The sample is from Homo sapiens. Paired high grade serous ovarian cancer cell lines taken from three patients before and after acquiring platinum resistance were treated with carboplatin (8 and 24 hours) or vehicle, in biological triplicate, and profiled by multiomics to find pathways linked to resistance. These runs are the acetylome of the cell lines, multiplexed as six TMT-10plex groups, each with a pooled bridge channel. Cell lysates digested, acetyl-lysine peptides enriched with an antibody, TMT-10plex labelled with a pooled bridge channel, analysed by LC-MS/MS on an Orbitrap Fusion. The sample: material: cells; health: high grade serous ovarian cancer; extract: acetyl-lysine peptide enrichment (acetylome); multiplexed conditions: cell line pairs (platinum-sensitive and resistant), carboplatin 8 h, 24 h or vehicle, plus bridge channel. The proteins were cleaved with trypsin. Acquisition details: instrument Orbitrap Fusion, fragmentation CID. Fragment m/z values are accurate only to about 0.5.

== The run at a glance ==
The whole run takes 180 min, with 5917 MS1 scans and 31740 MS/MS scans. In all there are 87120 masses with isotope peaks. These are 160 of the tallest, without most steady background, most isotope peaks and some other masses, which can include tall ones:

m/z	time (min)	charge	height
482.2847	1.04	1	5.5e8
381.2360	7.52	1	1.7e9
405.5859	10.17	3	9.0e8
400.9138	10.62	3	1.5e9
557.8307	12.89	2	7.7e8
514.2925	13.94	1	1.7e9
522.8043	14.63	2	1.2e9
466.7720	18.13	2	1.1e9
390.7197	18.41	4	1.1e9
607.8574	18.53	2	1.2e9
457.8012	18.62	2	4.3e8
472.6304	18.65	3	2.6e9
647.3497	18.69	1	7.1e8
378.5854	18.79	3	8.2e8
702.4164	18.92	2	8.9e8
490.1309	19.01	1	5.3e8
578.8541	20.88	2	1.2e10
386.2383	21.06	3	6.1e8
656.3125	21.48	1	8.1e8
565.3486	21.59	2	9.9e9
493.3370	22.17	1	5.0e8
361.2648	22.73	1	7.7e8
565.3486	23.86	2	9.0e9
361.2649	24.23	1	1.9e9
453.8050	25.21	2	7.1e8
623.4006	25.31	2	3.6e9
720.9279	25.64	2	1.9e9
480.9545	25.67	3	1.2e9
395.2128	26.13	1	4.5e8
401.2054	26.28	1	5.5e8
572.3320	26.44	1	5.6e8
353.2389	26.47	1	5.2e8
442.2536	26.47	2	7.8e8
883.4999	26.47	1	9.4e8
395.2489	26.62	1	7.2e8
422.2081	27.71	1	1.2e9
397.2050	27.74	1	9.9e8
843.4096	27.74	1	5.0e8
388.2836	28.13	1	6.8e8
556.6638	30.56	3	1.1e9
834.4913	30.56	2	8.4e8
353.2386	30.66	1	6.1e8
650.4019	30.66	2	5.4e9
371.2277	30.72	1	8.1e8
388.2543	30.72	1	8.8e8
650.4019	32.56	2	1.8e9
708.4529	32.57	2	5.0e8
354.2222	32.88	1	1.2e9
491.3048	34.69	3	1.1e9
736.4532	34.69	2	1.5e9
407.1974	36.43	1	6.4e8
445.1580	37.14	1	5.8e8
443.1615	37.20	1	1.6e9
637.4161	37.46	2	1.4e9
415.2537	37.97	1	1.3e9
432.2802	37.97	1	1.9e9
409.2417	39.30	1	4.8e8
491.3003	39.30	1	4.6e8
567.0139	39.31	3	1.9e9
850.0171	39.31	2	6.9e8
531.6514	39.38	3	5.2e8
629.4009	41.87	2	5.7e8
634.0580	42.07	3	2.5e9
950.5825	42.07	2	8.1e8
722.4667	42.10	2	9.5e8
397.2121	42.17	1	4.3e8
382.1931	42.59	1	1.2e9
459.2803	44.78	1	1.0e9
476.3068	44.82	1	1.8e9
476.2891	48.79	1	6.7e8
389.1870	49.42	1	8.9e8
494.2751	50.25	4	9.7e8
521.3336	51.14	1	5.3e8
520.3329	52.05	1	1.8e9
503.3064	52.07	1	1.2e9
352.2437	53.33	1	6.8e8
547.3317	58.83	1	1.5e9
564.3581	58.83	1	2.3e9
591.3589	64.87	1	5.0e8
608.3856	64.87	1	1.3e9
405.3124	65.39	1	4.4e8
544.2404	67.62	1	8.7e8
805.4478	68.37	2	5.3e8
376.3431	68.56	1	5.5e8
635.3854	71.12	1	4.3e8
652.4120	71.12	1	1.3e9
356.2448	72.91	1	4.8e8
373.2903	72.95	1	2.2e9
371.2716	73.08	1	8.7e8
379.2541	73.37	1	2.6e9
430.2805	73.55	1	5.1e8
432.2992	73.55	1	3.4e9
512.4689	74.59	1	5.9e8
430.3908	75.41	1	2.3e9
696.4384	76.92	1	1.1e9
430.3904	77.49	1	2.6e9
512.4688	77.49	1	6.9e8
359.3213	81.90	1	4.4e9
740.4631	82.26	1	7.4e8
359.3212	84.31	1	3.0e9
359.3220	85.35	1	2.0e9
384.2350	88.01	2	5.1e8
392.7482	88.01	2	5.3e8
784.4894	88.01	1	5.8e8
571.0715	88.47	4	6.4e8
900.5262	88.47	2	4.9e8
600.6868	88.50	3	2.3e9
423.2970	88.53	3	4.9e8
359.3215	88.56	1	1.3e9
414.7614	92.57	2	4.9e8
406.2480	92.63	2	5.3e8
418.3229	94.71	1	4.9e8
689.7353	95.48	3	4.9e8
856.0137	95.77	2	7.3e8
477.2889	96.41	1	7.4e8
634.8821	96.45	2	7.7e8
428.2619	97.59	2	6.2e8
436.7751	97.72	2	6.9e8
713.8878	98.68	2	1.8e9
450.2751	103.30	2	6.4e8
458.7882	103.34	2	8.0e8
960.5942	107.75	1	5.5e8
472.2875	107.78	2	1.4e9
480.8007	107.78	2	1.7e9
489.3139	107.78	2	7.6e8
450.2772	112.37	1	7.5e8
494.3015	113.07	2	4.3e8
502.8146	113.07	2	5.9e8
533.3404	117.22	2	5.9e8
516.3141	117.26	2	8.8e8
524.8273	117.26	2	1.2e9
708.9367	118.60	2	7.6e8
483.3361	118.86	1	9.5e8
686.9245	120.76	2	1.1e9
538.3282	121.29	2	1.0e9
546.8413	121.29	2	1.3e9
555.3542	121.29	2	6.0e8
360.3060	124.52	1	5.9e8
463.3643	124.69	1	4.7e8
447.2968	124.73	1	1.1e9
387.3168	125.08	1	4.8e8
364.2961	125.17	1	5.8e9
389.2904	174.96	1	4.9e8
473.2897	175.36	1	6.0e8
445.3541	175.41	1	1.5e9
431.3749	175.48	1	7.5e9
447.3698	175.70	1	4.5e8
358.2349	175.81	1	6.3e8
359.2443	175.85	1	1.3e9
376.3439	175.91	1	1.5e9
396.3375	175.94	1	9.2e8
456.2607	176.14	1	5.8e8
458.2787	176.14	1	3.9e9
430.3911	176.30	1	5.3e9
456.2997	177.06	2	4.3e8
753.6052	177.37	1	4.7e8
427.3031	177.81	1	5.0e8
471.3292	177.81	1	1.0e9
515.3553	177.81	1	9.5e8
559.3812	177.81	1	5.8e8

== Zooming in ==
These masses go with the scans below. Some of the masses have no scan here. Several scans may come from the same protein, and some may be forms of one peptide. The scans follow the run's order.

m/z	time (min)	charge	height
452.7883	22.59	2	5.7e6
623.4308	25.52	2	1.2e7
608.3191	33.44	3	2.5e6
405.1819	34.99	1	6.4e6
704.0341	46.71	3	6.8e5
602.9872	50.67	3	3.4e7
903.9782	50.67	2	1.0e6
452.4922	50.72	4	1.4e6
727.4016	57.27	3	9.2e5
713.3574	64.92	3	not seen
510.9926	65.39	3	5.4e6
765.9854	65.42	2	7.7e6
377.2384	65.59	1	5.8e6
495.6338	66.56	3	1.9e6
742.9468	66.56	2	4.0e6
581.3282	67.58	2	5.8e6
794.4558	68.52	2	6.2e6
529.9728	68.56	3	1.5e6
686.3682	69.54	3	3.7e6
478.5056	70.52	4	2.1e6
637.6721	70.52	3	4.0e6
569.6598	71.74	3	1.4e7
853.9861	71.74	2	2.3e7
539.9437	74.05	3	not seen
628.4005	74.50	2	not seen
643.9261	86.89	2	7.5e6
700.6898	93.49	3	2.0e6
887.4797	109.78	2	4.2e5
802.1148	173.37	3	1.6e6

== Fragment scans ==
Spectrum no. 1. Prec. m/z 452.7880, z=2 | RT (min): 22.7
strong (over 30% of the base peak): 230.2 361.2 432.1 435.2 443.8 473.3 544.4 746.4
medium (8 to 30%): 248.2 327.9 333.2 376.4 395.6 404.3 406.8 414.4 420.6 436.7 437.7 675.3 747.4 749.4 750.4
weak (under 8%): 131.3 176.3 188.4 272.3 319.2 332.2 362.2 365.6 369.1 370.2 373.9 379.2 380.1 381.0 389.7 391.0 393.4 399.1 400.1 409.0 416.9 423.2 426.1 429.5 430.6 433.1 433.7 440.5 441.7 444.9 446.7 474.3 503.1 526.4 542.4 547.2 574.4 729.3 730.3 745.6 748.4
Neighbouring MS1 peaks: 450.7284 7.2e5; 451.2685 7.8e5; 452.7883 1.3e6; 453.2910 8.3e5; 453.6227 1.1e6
Assignment: no confident match

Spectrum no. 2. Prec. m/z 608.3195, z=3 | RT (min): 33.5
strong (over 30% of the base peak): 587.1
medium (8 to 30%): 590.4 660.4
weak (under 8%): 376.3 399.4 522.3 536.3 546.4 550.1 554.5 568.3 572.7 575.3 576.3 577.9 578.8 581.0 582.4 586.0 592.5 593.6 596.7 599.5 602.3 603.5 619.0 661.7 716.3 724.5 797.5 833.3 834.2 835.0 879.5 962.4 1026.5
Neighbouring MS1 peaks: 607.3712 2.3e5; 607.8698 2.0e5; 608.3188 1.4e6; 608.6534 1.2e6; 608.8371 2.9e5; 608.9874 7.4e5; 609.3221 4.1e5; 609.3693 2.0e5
Assignment: [+229.1629]-ELDEYM[+15.9949]HGGK[+42.0106]K[+229.1629] - 99%
Peak annotations: 376.3 is y_1, 399.4 is y_5(2+), 554.5 is y_7(2+), 582.4 is b_7(2+), 660.4 is y_4, 716.3 is b_4, 797.5 is y_5, 879.5 is b_5, 1026.5 is b_6

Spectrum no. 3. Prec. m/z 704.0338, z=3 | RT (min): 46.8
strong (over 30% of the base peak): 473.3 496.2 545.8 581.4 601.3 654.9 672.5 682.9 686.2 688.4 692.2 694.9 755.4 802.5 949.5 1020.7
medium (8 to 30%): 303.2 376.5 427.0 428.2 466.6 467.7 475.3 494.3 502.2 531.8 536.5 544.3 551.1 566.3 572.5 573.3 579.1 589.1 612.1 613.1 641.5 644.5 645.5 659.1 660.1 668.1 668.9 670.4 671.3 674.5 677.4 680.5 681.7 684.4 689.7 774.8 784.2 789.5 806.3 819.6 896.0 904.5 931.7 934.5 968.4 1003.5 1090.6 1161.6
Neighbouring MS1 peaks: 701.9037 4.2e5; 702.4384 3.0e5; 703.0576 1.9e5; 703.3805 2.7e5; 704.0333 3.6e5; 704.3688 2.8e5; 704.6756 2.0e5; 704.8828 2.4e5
Assignment: [+229.1629]-YTPSQQGVAFNSGAK[+42.0106]QR - 99%
Peak annotations: 303.2 is y_2, 473.3 is y_3, 475.3 is y_8(2+), 494.3 is b_2, 544.3 is y_4, 545.8 is b_8(2+), 572.5 is b_9-H2O(2+), 581.4 is b_9(2+), 589.1 is y_11(2+), 601.3 is y_5, 654.9 is b_10(2+), 670.4 is y_6-H2O, 671.3 is y_6-NH3, 688.4 is y_6, 755.4 is b_12(2+), 784.2 is b_13(2+), 802.5 is y_7, 806.3 is b_5, 819.6 is b_14(2+), 904.5 is b_15(2+), 934.5 is b_6, 949.5 is y_8, 968.4 is b_16(2+), 1003.5 is y_9-NH3, 1020.7 is y_9, 1090.6 is b_8, 1161.6 is b_9

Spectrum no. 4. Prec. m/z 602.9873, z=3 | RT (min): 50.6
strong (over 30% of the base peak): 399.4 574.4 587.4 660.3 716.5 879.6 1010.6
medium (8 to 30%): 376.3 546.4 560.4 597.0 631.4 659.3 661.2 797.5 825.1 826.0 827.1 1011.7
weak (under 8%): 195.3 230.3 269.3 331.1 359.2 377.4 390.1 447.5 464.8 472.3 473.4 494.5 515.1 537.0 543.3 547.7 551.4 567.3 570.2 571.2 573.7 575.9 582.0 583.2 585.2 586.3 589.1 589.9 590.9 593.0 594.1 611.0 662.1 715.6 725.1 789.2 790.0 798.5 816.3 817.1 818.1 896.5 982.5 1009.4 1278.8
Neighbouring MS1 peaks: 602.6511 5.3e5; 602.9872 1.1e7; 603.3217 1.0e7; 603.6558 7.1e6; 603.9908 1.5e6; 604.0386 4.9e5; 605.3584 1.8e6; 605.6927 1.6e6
Relative to scan 2, the neutral mass is about 16.00 Da lighter. Recurring here: that scan's b_5, y_1, y_4, y_5 and y_5(2+). Shifted by that mass, divided by the ion's charge: scan 2's b_6 to 1010.6, b_7(2+) to 574.4.
Assignment: [+229.1629]-ELDEYMHGGK[+42.0106]K[+229.1629] - 99%
Peak annotations: 376.3 is y_1, 377.4 is y_1 iso1, 399.4 is y_5(2+), 464.8 is y_6(2+), 472.3 is b_2, 546.4 is y_2 or y_7(2+), 574.4 is b_7(2+), 587.4 is b_3, 597.0 is parent-H2O(3+), 611.0 is y_8(2+), 631.4 is b_9(2+), 659.3 is y_9-H2O(2+), 660.3 is y_4, 661.2 is y_4 iso1, 716.5 is b_10(2+) or b_4, 725.1 is y_10(2+), 797.5 is y_5, 798.5 is y_5 iso1, 879.6 is b_5, 1010.6 is b_6, 1011.7 is b_6 iso1

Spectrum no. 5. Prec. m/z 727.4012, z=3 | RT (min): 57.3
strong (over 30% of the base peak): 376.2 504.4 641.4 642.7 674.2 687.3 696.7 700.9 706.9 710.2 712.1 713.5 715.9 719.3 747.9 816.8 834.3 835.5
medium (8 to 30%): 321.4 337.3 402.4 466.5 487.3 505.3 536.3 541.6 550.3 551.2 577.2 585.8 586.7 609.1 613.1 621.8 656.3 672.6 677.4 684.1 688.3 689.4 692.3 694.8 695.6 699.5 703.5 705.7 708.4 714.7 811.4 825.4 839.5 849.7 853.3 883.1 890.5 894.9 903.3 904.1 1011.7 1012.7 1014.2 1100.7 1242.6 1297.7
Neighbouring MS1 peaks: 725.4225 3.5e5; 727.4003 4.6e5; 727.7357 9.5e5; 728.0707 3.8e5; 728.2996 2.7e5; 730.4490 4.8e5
Assignment: [+229.1629]-GDK[+42.0106]DFPPAAAQVAHQK[+229.1629] - 99%
Peak annotations: 321.4 is y_3(2+), 376.2 is y_1, 466.5 is b_6(2+), 487.3 is y_2-NH3, 504.4 is y_2, 550.3 is b_8(2+), 585.8 is b_9(2+), 621.8 is b_10(2+), 641.4 is y_3, 674.2 is y_11(2+), 687.3 is b_4, 688.3 is b_4 iso1, 747.9 is y_12(2+), 811.4 is y_5, 834.3 is b_5, 890.5 is y_14(2+)

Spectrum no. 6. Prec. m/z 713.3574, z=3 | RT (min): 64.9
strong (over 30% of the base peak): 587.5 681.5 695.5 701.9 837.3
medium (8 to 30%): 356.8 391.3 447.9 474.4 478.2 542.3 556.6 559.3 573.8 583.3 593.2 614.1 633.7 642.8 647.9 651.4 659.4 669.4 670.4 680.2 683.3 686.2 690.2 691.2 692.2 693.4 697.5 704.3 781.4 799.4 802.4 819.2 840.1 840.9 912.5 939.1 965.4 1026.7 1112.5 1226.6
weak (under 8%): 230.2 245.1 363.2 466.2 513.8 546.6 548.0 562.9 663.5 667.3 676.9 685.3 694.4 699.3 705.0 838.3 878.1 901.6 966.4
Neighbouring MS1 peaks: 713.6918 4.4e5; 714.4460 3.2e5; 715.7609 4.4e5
Assignment: [+229.1629]-QAIK[+42.0106]SLNFQEDDDTSR - 99%
Peak annotations: 245.1 is y_2-NH3, 356.8 is b_4(2+), 363.2 is y_3, 474.4 is y_8-H2O(2+), 478.2 is y_4, 513.8 is b_7(2+), 542.3 is b_3, 556.6 is y_9(2+), 587.5 is b_8(2+), 593.2 is y_5, 614.1 is y_10(2+), 642.8 is b_9-NH3(2+) or b_9-H2O(2+), 651.4 is b_9(2+), 695.5 is b_4-NH3, 705.0 is y_12-H2O(2+), 781.4 is b_5-H2O, 837.3 is y_7, 838.3 is y_7 iso1, 912.5 is b_6, 939.1 is b_14(2+), 965.4 is y_8, 966.4 is y_8 iso1, 1026.7 is b_7, 1112.5 is y_9, 1226.6 is y_10

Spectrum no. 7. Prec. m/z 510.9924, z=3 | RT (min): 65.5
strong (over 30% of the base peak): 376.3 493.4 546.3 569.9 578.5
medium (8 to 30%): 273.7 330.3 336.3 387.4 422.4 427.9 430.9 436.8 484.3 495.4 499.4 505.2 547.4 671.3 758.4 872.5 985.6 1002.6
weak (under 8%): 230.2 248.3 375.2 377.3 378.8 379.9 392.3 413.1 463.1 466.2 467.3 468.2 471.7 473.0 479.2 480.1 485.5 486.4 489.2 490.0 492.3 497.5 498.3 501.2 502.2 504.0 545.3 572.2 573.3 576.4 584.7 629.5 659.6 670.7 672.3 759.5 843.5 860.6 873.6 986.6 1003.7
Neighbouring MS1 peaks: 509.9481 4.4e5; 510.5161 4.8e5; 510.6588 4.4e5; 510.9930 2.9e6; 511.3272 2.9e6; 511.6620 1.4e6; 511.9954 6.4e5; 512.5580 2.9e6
Assignment: [+229.1629]-TQLVSNLK[+42.0106]K[+229.1629] - 99%
Peak annotations: 273.7 is y_2(2+), 330.3 is y_3(2+), 336.3 is b_4(2+), 376.3 is y_1, 377.3 is y_1 iso1, 379.9 is b_5(2+), 387.4 is y_4(2+), 427.9 is b_6-H2O(2+), 430.9 is y_5(2+), 436.8 is b_6(2+), 484.3 is b_7-H2O(2+), 493.4 is b_7(2+), 505.2 is parent-H2O(3+), 546.3 is y_2, 547.4 is y_2 iso1, 572.2 is b_3, 573.3 is b_3 iso1, 578.5 is b_8(2+), 659.6 is y_3, 671.3 is b_4, 672.3 is b_4 iso1, 758.4 is b_5, 759.5 is b_5 iso1, 860.6 is y_5, 872.5 is b_6, 873.6 is b_6 iso1, 985.6 is b_7, 986.6 is b_7 iso1

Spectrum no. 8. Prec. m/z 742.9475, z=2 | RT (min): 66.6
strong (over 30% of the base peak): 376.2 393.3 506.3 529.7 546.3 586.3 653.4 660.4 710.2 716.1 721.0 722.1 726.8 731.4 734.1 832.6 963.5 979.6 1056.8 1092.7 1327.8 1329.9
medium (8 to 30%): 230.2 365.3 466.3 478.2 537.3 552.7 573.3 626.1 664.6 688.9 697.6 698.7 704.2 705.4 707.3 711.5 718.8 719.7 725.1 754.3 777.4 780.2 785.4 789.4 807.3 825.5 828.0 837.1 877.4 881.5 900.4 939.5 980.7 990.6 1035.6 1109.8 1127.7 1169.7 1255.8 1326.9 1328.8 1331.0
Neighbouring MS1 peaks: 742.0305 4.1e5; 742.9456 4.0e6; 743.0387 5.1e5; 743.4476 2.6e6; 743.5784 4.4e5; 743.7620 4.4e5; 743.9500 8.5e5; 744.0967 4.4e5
Assignment: [+229.1629]-YIFTANK[+42.0106]K[+229.1629] - 99%
Peak annotations: 365.3 is a_1, 376.2 is y_1, 393.3 is b_1, 478.2 is a_2, 506.3 is b_2, 546.3 is y_2, 653.4 is b_3, 660.4 is y_3, 731.4 is y_4, 734.1 is parent-H2O(2+), 754.3 is b_4, 825.5 is b_5, 832.6 is y_5, 939.5 is b_6, 979.6 is y_6, 980.7 is y_6 iso1, 1092.7 is y_7, 1109.8 is b_7

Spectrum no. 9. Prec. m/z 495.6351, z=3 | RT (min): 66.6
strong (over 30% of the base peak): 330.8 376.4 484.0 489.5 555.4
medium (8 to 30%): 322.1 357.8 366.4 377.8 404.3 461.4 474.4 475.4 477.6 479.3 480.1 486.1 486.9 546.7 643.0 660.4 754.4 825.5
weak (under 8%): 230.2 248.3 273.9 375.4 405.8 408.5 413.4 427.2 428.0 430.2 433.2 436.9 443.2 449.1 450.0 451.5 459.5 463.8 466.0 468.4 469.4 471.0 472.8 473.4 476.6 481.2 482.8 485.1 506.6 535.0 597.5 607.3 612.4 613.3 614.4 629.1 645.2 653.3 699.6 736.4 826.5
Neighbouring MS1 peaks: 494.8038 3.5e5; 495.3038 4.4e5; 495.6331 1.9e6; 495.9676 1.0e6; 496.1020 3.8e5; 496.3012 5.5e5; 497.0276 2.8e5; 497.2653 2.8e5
Same neutral mass as scan 8, in a different charge state and at about the same time. The peaks in common include that scan's b_3, b_4, b_5, y_1 and y_3.
Assignment: [+229.1629]-YIFTANK[+42.0106]K[+229.1629] - 99%
Peak annotations: 330.8 is y_3(2+), 366.4 is y_4(2+), 376.4 is y_1, 377.8 is b_4(2+), 404.3 is b_5-H2O(2+), 461.4 is b_6-H2O(2+), 555.4 is b_7(2+), 653.3 is b_3, 660.4 is y_3, 754.4 is b_4, 825.5 is b_5, 826.5 is b_5 iso1

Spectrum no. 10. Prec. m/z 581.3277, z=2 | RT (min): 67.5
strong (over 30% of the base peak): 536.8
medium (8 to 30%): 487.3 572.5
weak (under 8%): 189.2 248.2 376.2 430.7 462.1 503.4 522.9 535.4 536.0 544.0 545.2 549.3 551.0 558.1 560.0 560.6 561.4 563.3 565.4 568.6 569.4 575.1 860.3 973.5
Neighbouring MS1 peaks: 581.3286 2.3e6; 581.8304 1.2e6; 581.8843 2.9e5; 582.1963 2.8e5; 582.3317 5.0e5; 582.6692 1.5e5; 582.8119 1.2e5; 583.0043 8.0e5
Assignment: unknown

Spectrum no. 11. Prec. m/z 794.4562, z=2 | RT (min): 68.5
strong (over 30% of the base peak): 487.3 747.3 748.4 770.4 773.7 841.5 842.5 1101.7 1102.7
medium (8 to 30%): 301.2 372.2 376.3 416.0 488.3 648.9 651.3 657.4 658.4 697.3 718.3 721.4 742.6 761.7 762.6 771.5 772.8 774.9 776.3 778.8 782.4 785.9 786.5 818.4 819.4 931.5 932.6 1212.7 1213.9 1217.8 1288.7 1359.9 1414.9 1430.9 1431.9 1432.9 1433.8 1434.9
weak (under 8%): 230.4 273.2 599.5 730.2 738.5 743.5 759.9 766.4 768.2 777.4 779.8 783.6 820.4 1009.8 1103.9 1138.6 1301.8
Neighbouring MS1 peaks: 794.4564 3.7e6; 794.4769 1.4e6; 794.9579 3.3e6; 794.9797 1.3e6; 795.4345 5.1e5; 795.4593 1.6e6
Assignment: [+229.1629]-AADK[+42.0106]LAPAQYIR - 99%
Peak annotations: 273.2 is a_1, 301.2 is b_1, 372.2 is b_2, 487.3 is b_3, 488.3 is b_3 iso1, 657.4 is b_4, 747.3 is y_6, 770.4 is b_5, 771.5 is b_5 iso1, 818.4 is y_7, 841.5 is b_6, 931.5 is y_8, 1009.8 is b_8, 1101.7 is y_9

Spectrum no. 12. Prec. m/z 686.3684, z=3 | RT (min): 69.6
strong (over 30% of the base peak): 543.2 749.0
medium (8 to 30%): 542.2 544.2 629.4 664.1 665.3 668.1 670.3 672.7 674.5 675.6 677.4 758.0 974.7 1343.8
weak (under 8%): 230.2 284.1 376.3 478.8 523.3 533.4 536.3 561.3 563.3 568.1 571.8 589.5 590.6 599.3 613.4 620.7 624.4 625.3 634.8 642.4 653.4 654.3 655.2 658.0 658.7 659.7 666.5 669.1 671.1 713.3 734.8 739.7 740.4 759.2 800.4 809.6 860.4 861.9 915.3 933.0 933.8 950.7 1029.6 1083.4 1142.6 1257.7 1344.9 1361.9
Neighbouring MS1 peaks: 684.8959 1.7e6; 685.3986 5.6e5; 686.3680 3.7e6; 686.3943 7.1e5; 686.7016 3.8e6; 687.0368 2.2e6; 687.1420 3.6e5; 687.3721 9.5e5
Assignment: [+229.1629]-VMLGETNPADSK[+42.0106]PGTIR - 90%
Peak annotations: 536.3 is b_8(2+), 542.2 is y_10(2+), 543.2 is y_5, 544.2 is y_5 iso1, 571.8 is b_9(2+), 599.3 is y_11(2+), 629.4 is b_10(2+), 672.7 is b_11(2+), 713.3 is y_6, 749.0 is b_12-H2O(2+), 758.0 is b_12(2+), 759.2 is b_5, 800.4 is y_7, 860.4 is b_6, 915.3 is y_8, 974.7 is b_7, 1083.4 is y_10, 1142.6 is b_9, 1257.7 is b_10

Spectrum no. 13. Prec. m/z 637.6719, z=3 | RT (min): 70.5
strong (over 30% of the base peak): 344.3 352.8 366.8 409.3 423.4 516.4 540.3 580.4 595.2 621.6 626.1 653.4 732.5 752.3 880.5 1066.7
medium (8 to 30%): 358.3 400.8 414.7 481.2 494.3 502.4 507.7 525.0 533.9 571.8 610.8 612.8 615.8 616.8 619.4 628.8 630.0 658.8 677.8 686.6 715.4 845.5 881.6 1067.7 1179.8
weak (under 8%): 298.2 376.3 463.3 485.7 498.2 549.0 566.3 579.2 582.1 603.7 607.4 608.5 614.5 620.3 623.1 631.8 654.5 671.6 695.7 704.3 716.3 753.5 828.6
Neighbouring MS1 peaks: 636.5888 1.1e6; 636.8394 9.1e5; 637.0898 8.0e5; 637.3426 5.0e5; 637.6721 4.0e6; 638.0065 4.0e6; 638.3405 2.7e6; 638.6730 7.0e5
Assignment: [+229.1629]-NHNHIWQVLMYAR - 99%
Peak annotations: 298.2 is b_3(2+), 344.3 is b_1, 366.8 is b_4(2+), 409.3 is y_3, 423.4 is b_5(2+), 463.3 is b_2-H2O, 481.2 is b_2, 516.4 is b_6(2+), 533.9 is y_8(2+), 540.3 is y_4, 580.4 is b_7(2+), 595.2 is b_3, 630.0 is b_8(2+), 631.8 is parent-H2O(3+), 653.4 is y_5, 654.5 is y_5 iso1, 658.8 is y_10(2+), 677.8 is b_9-NH3(2+) or b_9-H2O(2+), 686.6 is b_9(2+), 715.4 is b_4-NH3, 716.3 is b_4-NH3 iso1, 732.5 is b_4, 752.3 is y_6, 753.5 is y_6 iso1, 845.5 is b_5, 880.5 is y_7, 881.6 is y_7 iso1, 1066.7 is y_8, 1067.7 is y_8 iso1, 1179.8 is y_9

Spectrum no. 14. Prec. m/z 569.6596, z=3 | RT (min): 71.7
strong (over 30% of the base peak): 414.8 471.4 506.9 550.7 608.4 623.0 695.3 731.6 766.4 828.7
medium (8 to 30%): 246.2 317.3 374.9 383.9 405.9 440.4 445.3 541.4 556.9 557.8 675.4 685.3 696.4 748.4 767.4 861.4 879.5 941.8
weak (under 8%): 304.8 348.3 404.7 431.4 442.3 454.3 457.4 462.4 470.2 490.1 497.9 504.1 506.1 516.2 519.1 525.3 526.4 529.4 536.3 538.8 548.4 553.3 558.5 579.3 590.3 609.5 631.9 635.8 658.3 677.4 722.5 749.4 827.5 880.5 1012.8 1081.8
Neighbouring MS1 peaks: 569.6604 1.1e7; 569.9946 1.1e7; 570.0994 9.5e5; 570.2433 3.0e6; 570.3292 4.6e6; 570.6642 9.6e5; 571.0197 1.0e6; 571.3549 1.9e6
Assignment: [+229.1629]-LVSEK[+42.0106]LASYQAAR - 99%
Peak annotations: 246.2 is y_2, 304.8 is y_5(2+), 317.3 is y_3, 348.3 is y_6(2+), 374.9 is y_7-H2O(2+), 383.9 is y_7(2+), 414.8 is b_5(2+), 440.4 is y_8(2+), 442.3 is b_2, 445.3 is y_4, 471.4 is b_6(2+), 506.9 is b_7(2+), 525.3 is y_9(2+), 529.4 is b_3, 541.4 is b_8-H2O(2+), 550.7 is b_8(2+), 608.4 is y_5, 609.5 is y_5 iso1, 623.0 is b_9-H2O(2+), 631.9 is b_9(2+), 658.3 is b_4, 695.3 is y_6, 696.4 is y_6 iso1, 731.6 is b_11(2+), 748.4 is y_7-H2O, 749.4 is y_7-H2O iso1, 766.4 is y_7, 767.4 is y_7 iso1, 828.7 is b_5, 879.5 is y_8, 880.5 is y_8 iso1, 941.8 is b_6, 1012.8 is b_7

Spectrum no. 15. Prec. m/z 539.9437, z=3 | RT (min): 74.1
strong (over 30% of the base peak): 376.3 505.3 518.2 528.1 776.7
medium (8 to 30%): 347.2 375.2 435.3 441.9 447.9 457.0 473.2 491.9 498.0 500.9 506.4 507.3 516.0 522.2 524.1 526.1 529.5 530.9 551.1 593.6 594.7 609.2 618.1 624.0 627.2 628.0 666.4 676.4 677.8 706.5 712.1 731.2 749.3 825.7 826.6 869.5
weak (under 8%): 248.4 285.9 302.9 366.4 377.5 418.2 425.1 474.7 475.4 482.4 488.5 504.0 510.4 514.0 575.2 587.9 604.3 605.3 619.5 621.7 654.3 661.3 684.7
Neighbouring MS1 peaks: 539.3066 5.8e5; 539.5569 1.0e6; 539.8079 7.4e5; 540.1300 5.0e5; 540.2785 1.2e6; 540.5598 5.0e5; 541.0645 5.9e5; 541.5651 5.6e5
Assignment: [+229.1629]-EFSIYMTK[+42.0106]DGR - 99%
Peak annotations: 347.2 is y_3, 375.2 is y_6(2+), 435.3 is b_5(2+), 457.0 is y_7(2+), 491.9 is b_6-H2O(2+), 500.9 is b_6(2+), 706.5 is b_4, 749.3 is y_6, 869.5 is b_5

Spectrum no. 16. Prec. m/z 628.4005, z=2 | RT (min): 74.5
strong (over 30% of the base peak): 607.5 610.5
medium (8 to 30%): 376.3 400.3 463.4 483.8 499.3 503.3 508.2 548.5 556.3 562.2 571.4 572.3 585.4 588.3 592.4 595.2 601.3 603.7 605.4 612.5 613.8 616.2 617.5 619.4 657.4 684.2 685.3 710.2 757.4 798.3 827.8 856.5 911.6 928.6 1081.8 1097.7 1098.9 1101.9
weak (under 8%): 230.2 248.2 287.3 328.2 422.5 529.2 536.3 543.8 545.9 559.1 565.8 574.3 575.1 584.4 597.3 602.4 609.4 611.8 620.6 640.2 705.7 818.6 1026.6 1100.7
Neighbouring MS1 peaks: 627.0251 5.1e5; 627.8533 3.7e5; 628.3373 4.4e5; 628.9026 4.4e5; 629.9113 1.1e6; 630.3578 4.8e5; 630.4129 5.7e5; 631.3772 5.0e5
Assignment: [+229.1629]-GLVGEIIK[+42.0106]R - 99%
Peak annotations: 287.3 is b_1, 328.2 is y_2-NH3, 400.3 is b_2, 499.3 is b_3, 556.3 is b_4, 571.4 is y_4, 619.4 is parent-H2O(2+), 657.4 is a_5, 685.3 is b_5, 757.4 is y_6, 798.3 is b_6, 856.5 is y_7, 911.6 is b_7, 1081.8 is b_8

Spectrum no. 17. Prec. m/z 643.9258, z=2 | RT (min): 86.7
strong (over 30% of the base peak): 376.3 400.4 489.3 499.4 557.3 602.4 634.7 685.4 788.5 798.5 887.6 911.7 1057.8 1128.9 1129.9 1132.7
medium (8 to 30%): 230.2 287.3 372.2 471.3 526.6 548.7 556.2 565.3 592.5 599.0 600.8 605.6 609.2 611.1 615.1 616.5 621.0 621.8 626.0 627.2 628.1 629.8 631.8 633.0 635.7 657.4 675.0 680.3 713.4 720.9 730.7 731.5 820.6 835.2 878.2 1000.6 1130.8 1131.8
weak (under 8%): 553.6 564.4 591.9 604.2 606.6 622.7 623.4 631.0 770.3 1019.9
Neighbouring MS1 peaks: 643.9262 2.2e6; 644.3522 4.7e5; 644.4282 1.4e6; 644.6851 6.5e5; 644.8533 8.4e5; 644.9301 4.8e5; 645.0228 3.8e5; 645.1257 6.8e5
Compared with scan 16, the neutral mass is about 31.05 Da heavier. Shared peaks include scan 16's b_1, b_2, b_3, b_4, b_5, b_6 and b_7. Moved by the same mass: scan 16's y_4 to 602.4 (y_3 here), y_6 to 788.5 (y_5 here), y_7 to 887.6 (y_6 here).
Assignment: [+229.1629]-GLVGEIIK[+229.1629] - 99%
Peak annotations: 287.3 is b_1, 372.2 is a_2, 376.3 is y_1, 400.4 is b_2, 471.3 is a_3 or y_2-H2O, 489.3 is y_2, 499.4 is b_3, 556.2 is b_4, 602.4 is y_3, 634.7 is parent-H2O(2+), 657.4 is a_5, 685.4 is b_5, 731.5 is y_4, 788.5 is y_5, 798.5 is b_6, 887.6 is y_6, 911.7 is b_7, 1000.6 is y_7

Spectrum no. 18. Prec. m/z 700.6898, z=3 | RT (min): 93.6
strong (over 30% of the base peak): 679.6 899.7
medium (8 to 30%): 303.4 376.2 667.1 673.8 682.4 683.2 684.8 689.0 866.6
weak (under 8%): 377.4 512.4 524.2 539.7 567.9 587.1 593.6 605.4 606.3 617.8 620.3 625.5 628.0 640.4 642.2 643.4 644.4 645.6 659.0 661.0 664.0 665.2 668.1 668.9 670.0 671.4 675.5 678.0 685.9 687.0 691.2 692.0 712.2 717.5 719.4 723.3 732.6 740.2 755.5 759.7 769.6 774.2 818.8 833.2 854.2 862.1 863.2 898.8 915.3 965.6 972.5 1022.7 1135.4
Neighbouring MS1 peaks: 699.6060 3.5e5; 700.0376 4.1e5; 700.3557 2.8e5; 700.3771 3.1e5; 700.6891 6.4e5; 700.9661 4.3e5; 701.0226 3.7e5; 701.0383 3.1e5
Assignment: [+229.1629]-YNVLFVGYC[+57.0215]LSHDQR - 99%
Peak annotations: 303.4 is y_2, 606.3 is b_3, 617.8 is y_10(2+), 673.8 is b_9(2+), 682.4 is y_11-H2O(2+), 683.2 is y_11-NH3(2+), 719.4 is b_4, 755.5 is y_6, 866.6 is b_5, 899.7 is b_13(2+), 965.6 is b_6, 1022.7 is b_7

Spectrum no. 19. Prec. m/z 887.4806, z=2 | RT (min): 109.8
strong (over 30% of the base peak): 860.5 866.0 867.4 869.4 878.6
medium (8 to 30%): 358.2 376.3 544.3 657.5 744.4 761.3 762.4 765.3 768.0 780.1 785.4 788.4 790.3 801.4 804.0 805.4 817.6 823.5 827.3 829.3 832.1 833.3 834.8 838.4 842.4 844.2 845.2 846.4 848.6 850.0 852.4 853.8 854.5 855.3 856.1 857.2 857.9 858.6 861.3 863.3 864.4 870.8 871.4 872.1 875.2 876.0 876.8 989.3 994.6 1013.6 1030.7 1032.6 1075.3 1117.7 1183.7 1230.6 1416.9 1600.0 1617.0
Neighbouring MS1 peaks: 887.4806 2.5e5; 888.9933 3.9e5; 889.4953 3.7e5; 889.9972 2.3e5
Assignment: [+229.1629]-QWLQEVK[+42.0106]VMADR - 99%
Peak annotations: 358.2 is b_1, 544.3 is b_2, 657.5 is b_3, 744.4 is y_6-NH3, 761.3 is y_6, 785.4 is b_4, 860.5 is y_7, 861.3 is y_7 iso1, 878.6 is parent-H2O(2+), 989.3 is y_8, 1013.6 is b_6, 1117.7 is y_9, 1183.7 is b_7, 1230.6 is y_10, 1416.9 is y_11, 1600.0 is b_11

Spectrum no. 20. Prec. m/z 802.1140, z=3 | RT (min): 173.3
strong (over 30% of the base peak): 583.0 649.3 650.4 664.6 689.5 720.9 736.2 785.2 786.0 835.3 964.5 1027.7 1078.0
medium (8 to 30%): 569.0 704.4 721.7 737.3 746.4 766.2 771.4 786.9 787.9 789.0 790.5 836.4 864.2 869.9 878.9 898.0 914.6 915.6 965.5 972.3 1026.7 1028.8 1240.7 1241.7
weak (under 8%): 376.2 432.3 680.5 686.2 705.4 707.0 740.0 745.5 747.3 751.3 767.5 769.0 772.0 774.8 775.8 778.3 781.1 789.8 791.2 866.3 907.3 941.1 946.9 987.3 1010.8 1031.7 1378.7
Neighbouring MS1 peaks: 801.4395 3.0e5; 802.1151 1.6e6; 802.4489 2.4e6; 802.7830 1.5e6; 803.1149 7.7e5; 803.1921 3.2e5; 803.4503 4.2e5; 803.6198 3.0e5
Assignment: [+229.1629]-LFTLPLLHYLEVSGC[+57.0215]GSLR - 99%
Peak annotations: 432.3 is y_4, 583.0 is b_8(2+), 649.3 is y_6, 664.6 is b_9(2+), 689.5 is y_12(2+), 704.4 is b_4, 705.4 is b_4 iso1, 720.9 is b_10(2+), 736.2 is y_7, 737.3 is y_7 iso1, 785.2 is b_11(2+), 835.3 is y_8, 836.4 is y_8 iso1, 878.9 is b_13(2+), 898.0 is b_14-H2O(2+), 914.6 is b_6, 915.6 is b_6 iso1, 964.5 is y_9, 965.5 is y_9 iso1, 987.3 is b_15(2+), 1027.7 is b_7, 1028.8 is b_7 iso1, 1031.7 is y_18(2+), 1240.7 is y_11, 1241.7 is y_11 iso1

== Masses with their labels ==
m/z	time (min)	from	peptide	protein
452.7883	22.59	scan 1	not assigned	-
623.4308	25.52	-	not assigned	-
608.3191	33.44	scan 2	[+229.1629]-ELDEYM[+15.9949]HGGK[+42.0106]K[+229.1629]	PHAX
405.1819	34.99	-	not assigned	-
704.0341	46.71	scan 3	[+229.1629]-YTPSQQGVAFNSGAK[+42.0106]QR	SNW1
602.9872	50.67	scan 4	[+229.1629]-ELDEYMHGGK[+42.0106]K[+229.1629]	PHAX
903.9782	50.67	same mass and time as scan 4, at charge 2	[+229.1629]-ELDEYMHGGK[+42.0106]K[+229.1629]	PHAX
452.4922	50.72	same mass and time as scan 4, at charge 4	[+229.1629]-ELDEYMHGGK[+42.0106]K[+229.1629]	PHAX
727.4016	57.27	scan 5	[+229.1629]-GDK[+42.0106]DFPPAAAQVAHQK[+229.1629]	DAP
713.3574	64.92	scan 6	[+229.1629]-QAIK[+42.0106]SLNFQEDDDTSR	PHAX
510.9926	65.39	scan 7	[+229.1629]-TQLVSNLK[+42.0106]K[+229.1629]	GOT2
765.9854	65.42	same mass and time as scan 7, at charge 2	[+229.1629]-TQLVSNLK[+42.0106]K[+229.1629]	GOT2
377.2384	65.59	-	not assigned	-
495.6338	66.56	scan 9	[+229.1629]-YIFTANK[+42.0106]K[+229.1629]	MED13L
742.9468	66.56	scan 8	[+229.1629]-YIFTANK[+42.0106]K[+229.1629]	MED13L
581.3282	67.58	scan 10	not assigned	-
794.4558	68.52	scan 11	[+229.1629]-AADK[+42.0106]LAPAQYIR	SNW1
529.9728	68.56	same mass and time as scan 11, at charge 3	[+229.1629]-AADK[+42.0106]LAPAQYIR	SNW1
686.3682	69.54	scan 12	[+229.1629]-VMLGETNPADSK[+42.0106]PGTIR	NME2 (or a close relative)
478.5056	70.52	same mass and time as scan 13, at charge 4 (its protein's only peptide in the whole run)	[+229.1629]-NHNHIWQVLMYAR	AKTIP (rests on one peptide)
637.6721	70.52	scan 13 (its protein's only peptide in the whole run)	[+229.1629]-NHNHIWQVLMYAR	AKTIP (rests on one peptide)
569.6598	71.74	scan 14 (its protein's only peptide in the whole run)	[+229.1629]-LVSEK[+42.0106]LASYQAAR	MYC (rests on one peptide)
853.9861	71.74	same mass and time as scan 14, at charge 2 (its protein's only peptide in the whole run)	[+229.1629]-LVSEK[+42.0106]LASYQAAR	MYC (rests on one peptide)
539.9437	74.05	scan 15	[+229.1629]-EFSIYMTK[+42.0106]DGR	GOT2
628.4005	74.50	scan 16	[+229.1629]-GLVGEIIK[+42.0106]R	NME2 (or a close relative)
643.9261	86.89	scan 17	[+229.1629]-GLVGEIIK[+229.1629]	NME2 (or a close relative)
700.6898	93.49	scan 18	[+229.1629]-YNVLFVGYC[+57.0215]LSHDQR	MED13L (or a close relative)
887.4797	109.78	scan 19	[+229.1629]-QWLQEVK[+42.0106]VMADR	GOT2
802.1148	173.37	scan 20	[+229.1629]-LFTLPLLHYLEVSGC[+57.0215]GSLR	LRRC47

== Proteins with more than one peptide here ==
- Scans 2, 4 and 6: 2 peptides of Phosphorylated adapter RNA export protein (PHAX, Q9H814). These scans cover residues 174-184 and 336-351 of its 394 residues.
- Scans 3 and 11: 2 peptides of SNW domain-containing protein 1 (SNW1, Q13573). These scans cover residues 167-195 of its 536 residues.
- Scans 7, 15 and 19: 3 peptides of Aspartate aminotransferase, mitochondrial (GOT2, P00505). These scans cover residues 339-350, 356-364 and 397-407 of its 430 residues.
- Scans 8, 9 and 18: 2 peptides of Mediator of RNA polymerase II transcription subunit 13-like (MED13L, Q71F56). These scans cover residues 725-732 and 1823-1837 of its 2210 residues. 1 of the peptides could also come from a close relative.
- Scans 12, 16 and 17: 3 peptides of Nucleoside diphosphate kinase B (NME2, P22392). These scans cover residues 19-27 and 89-105 of its 152 residues. Each could also come from a close relative.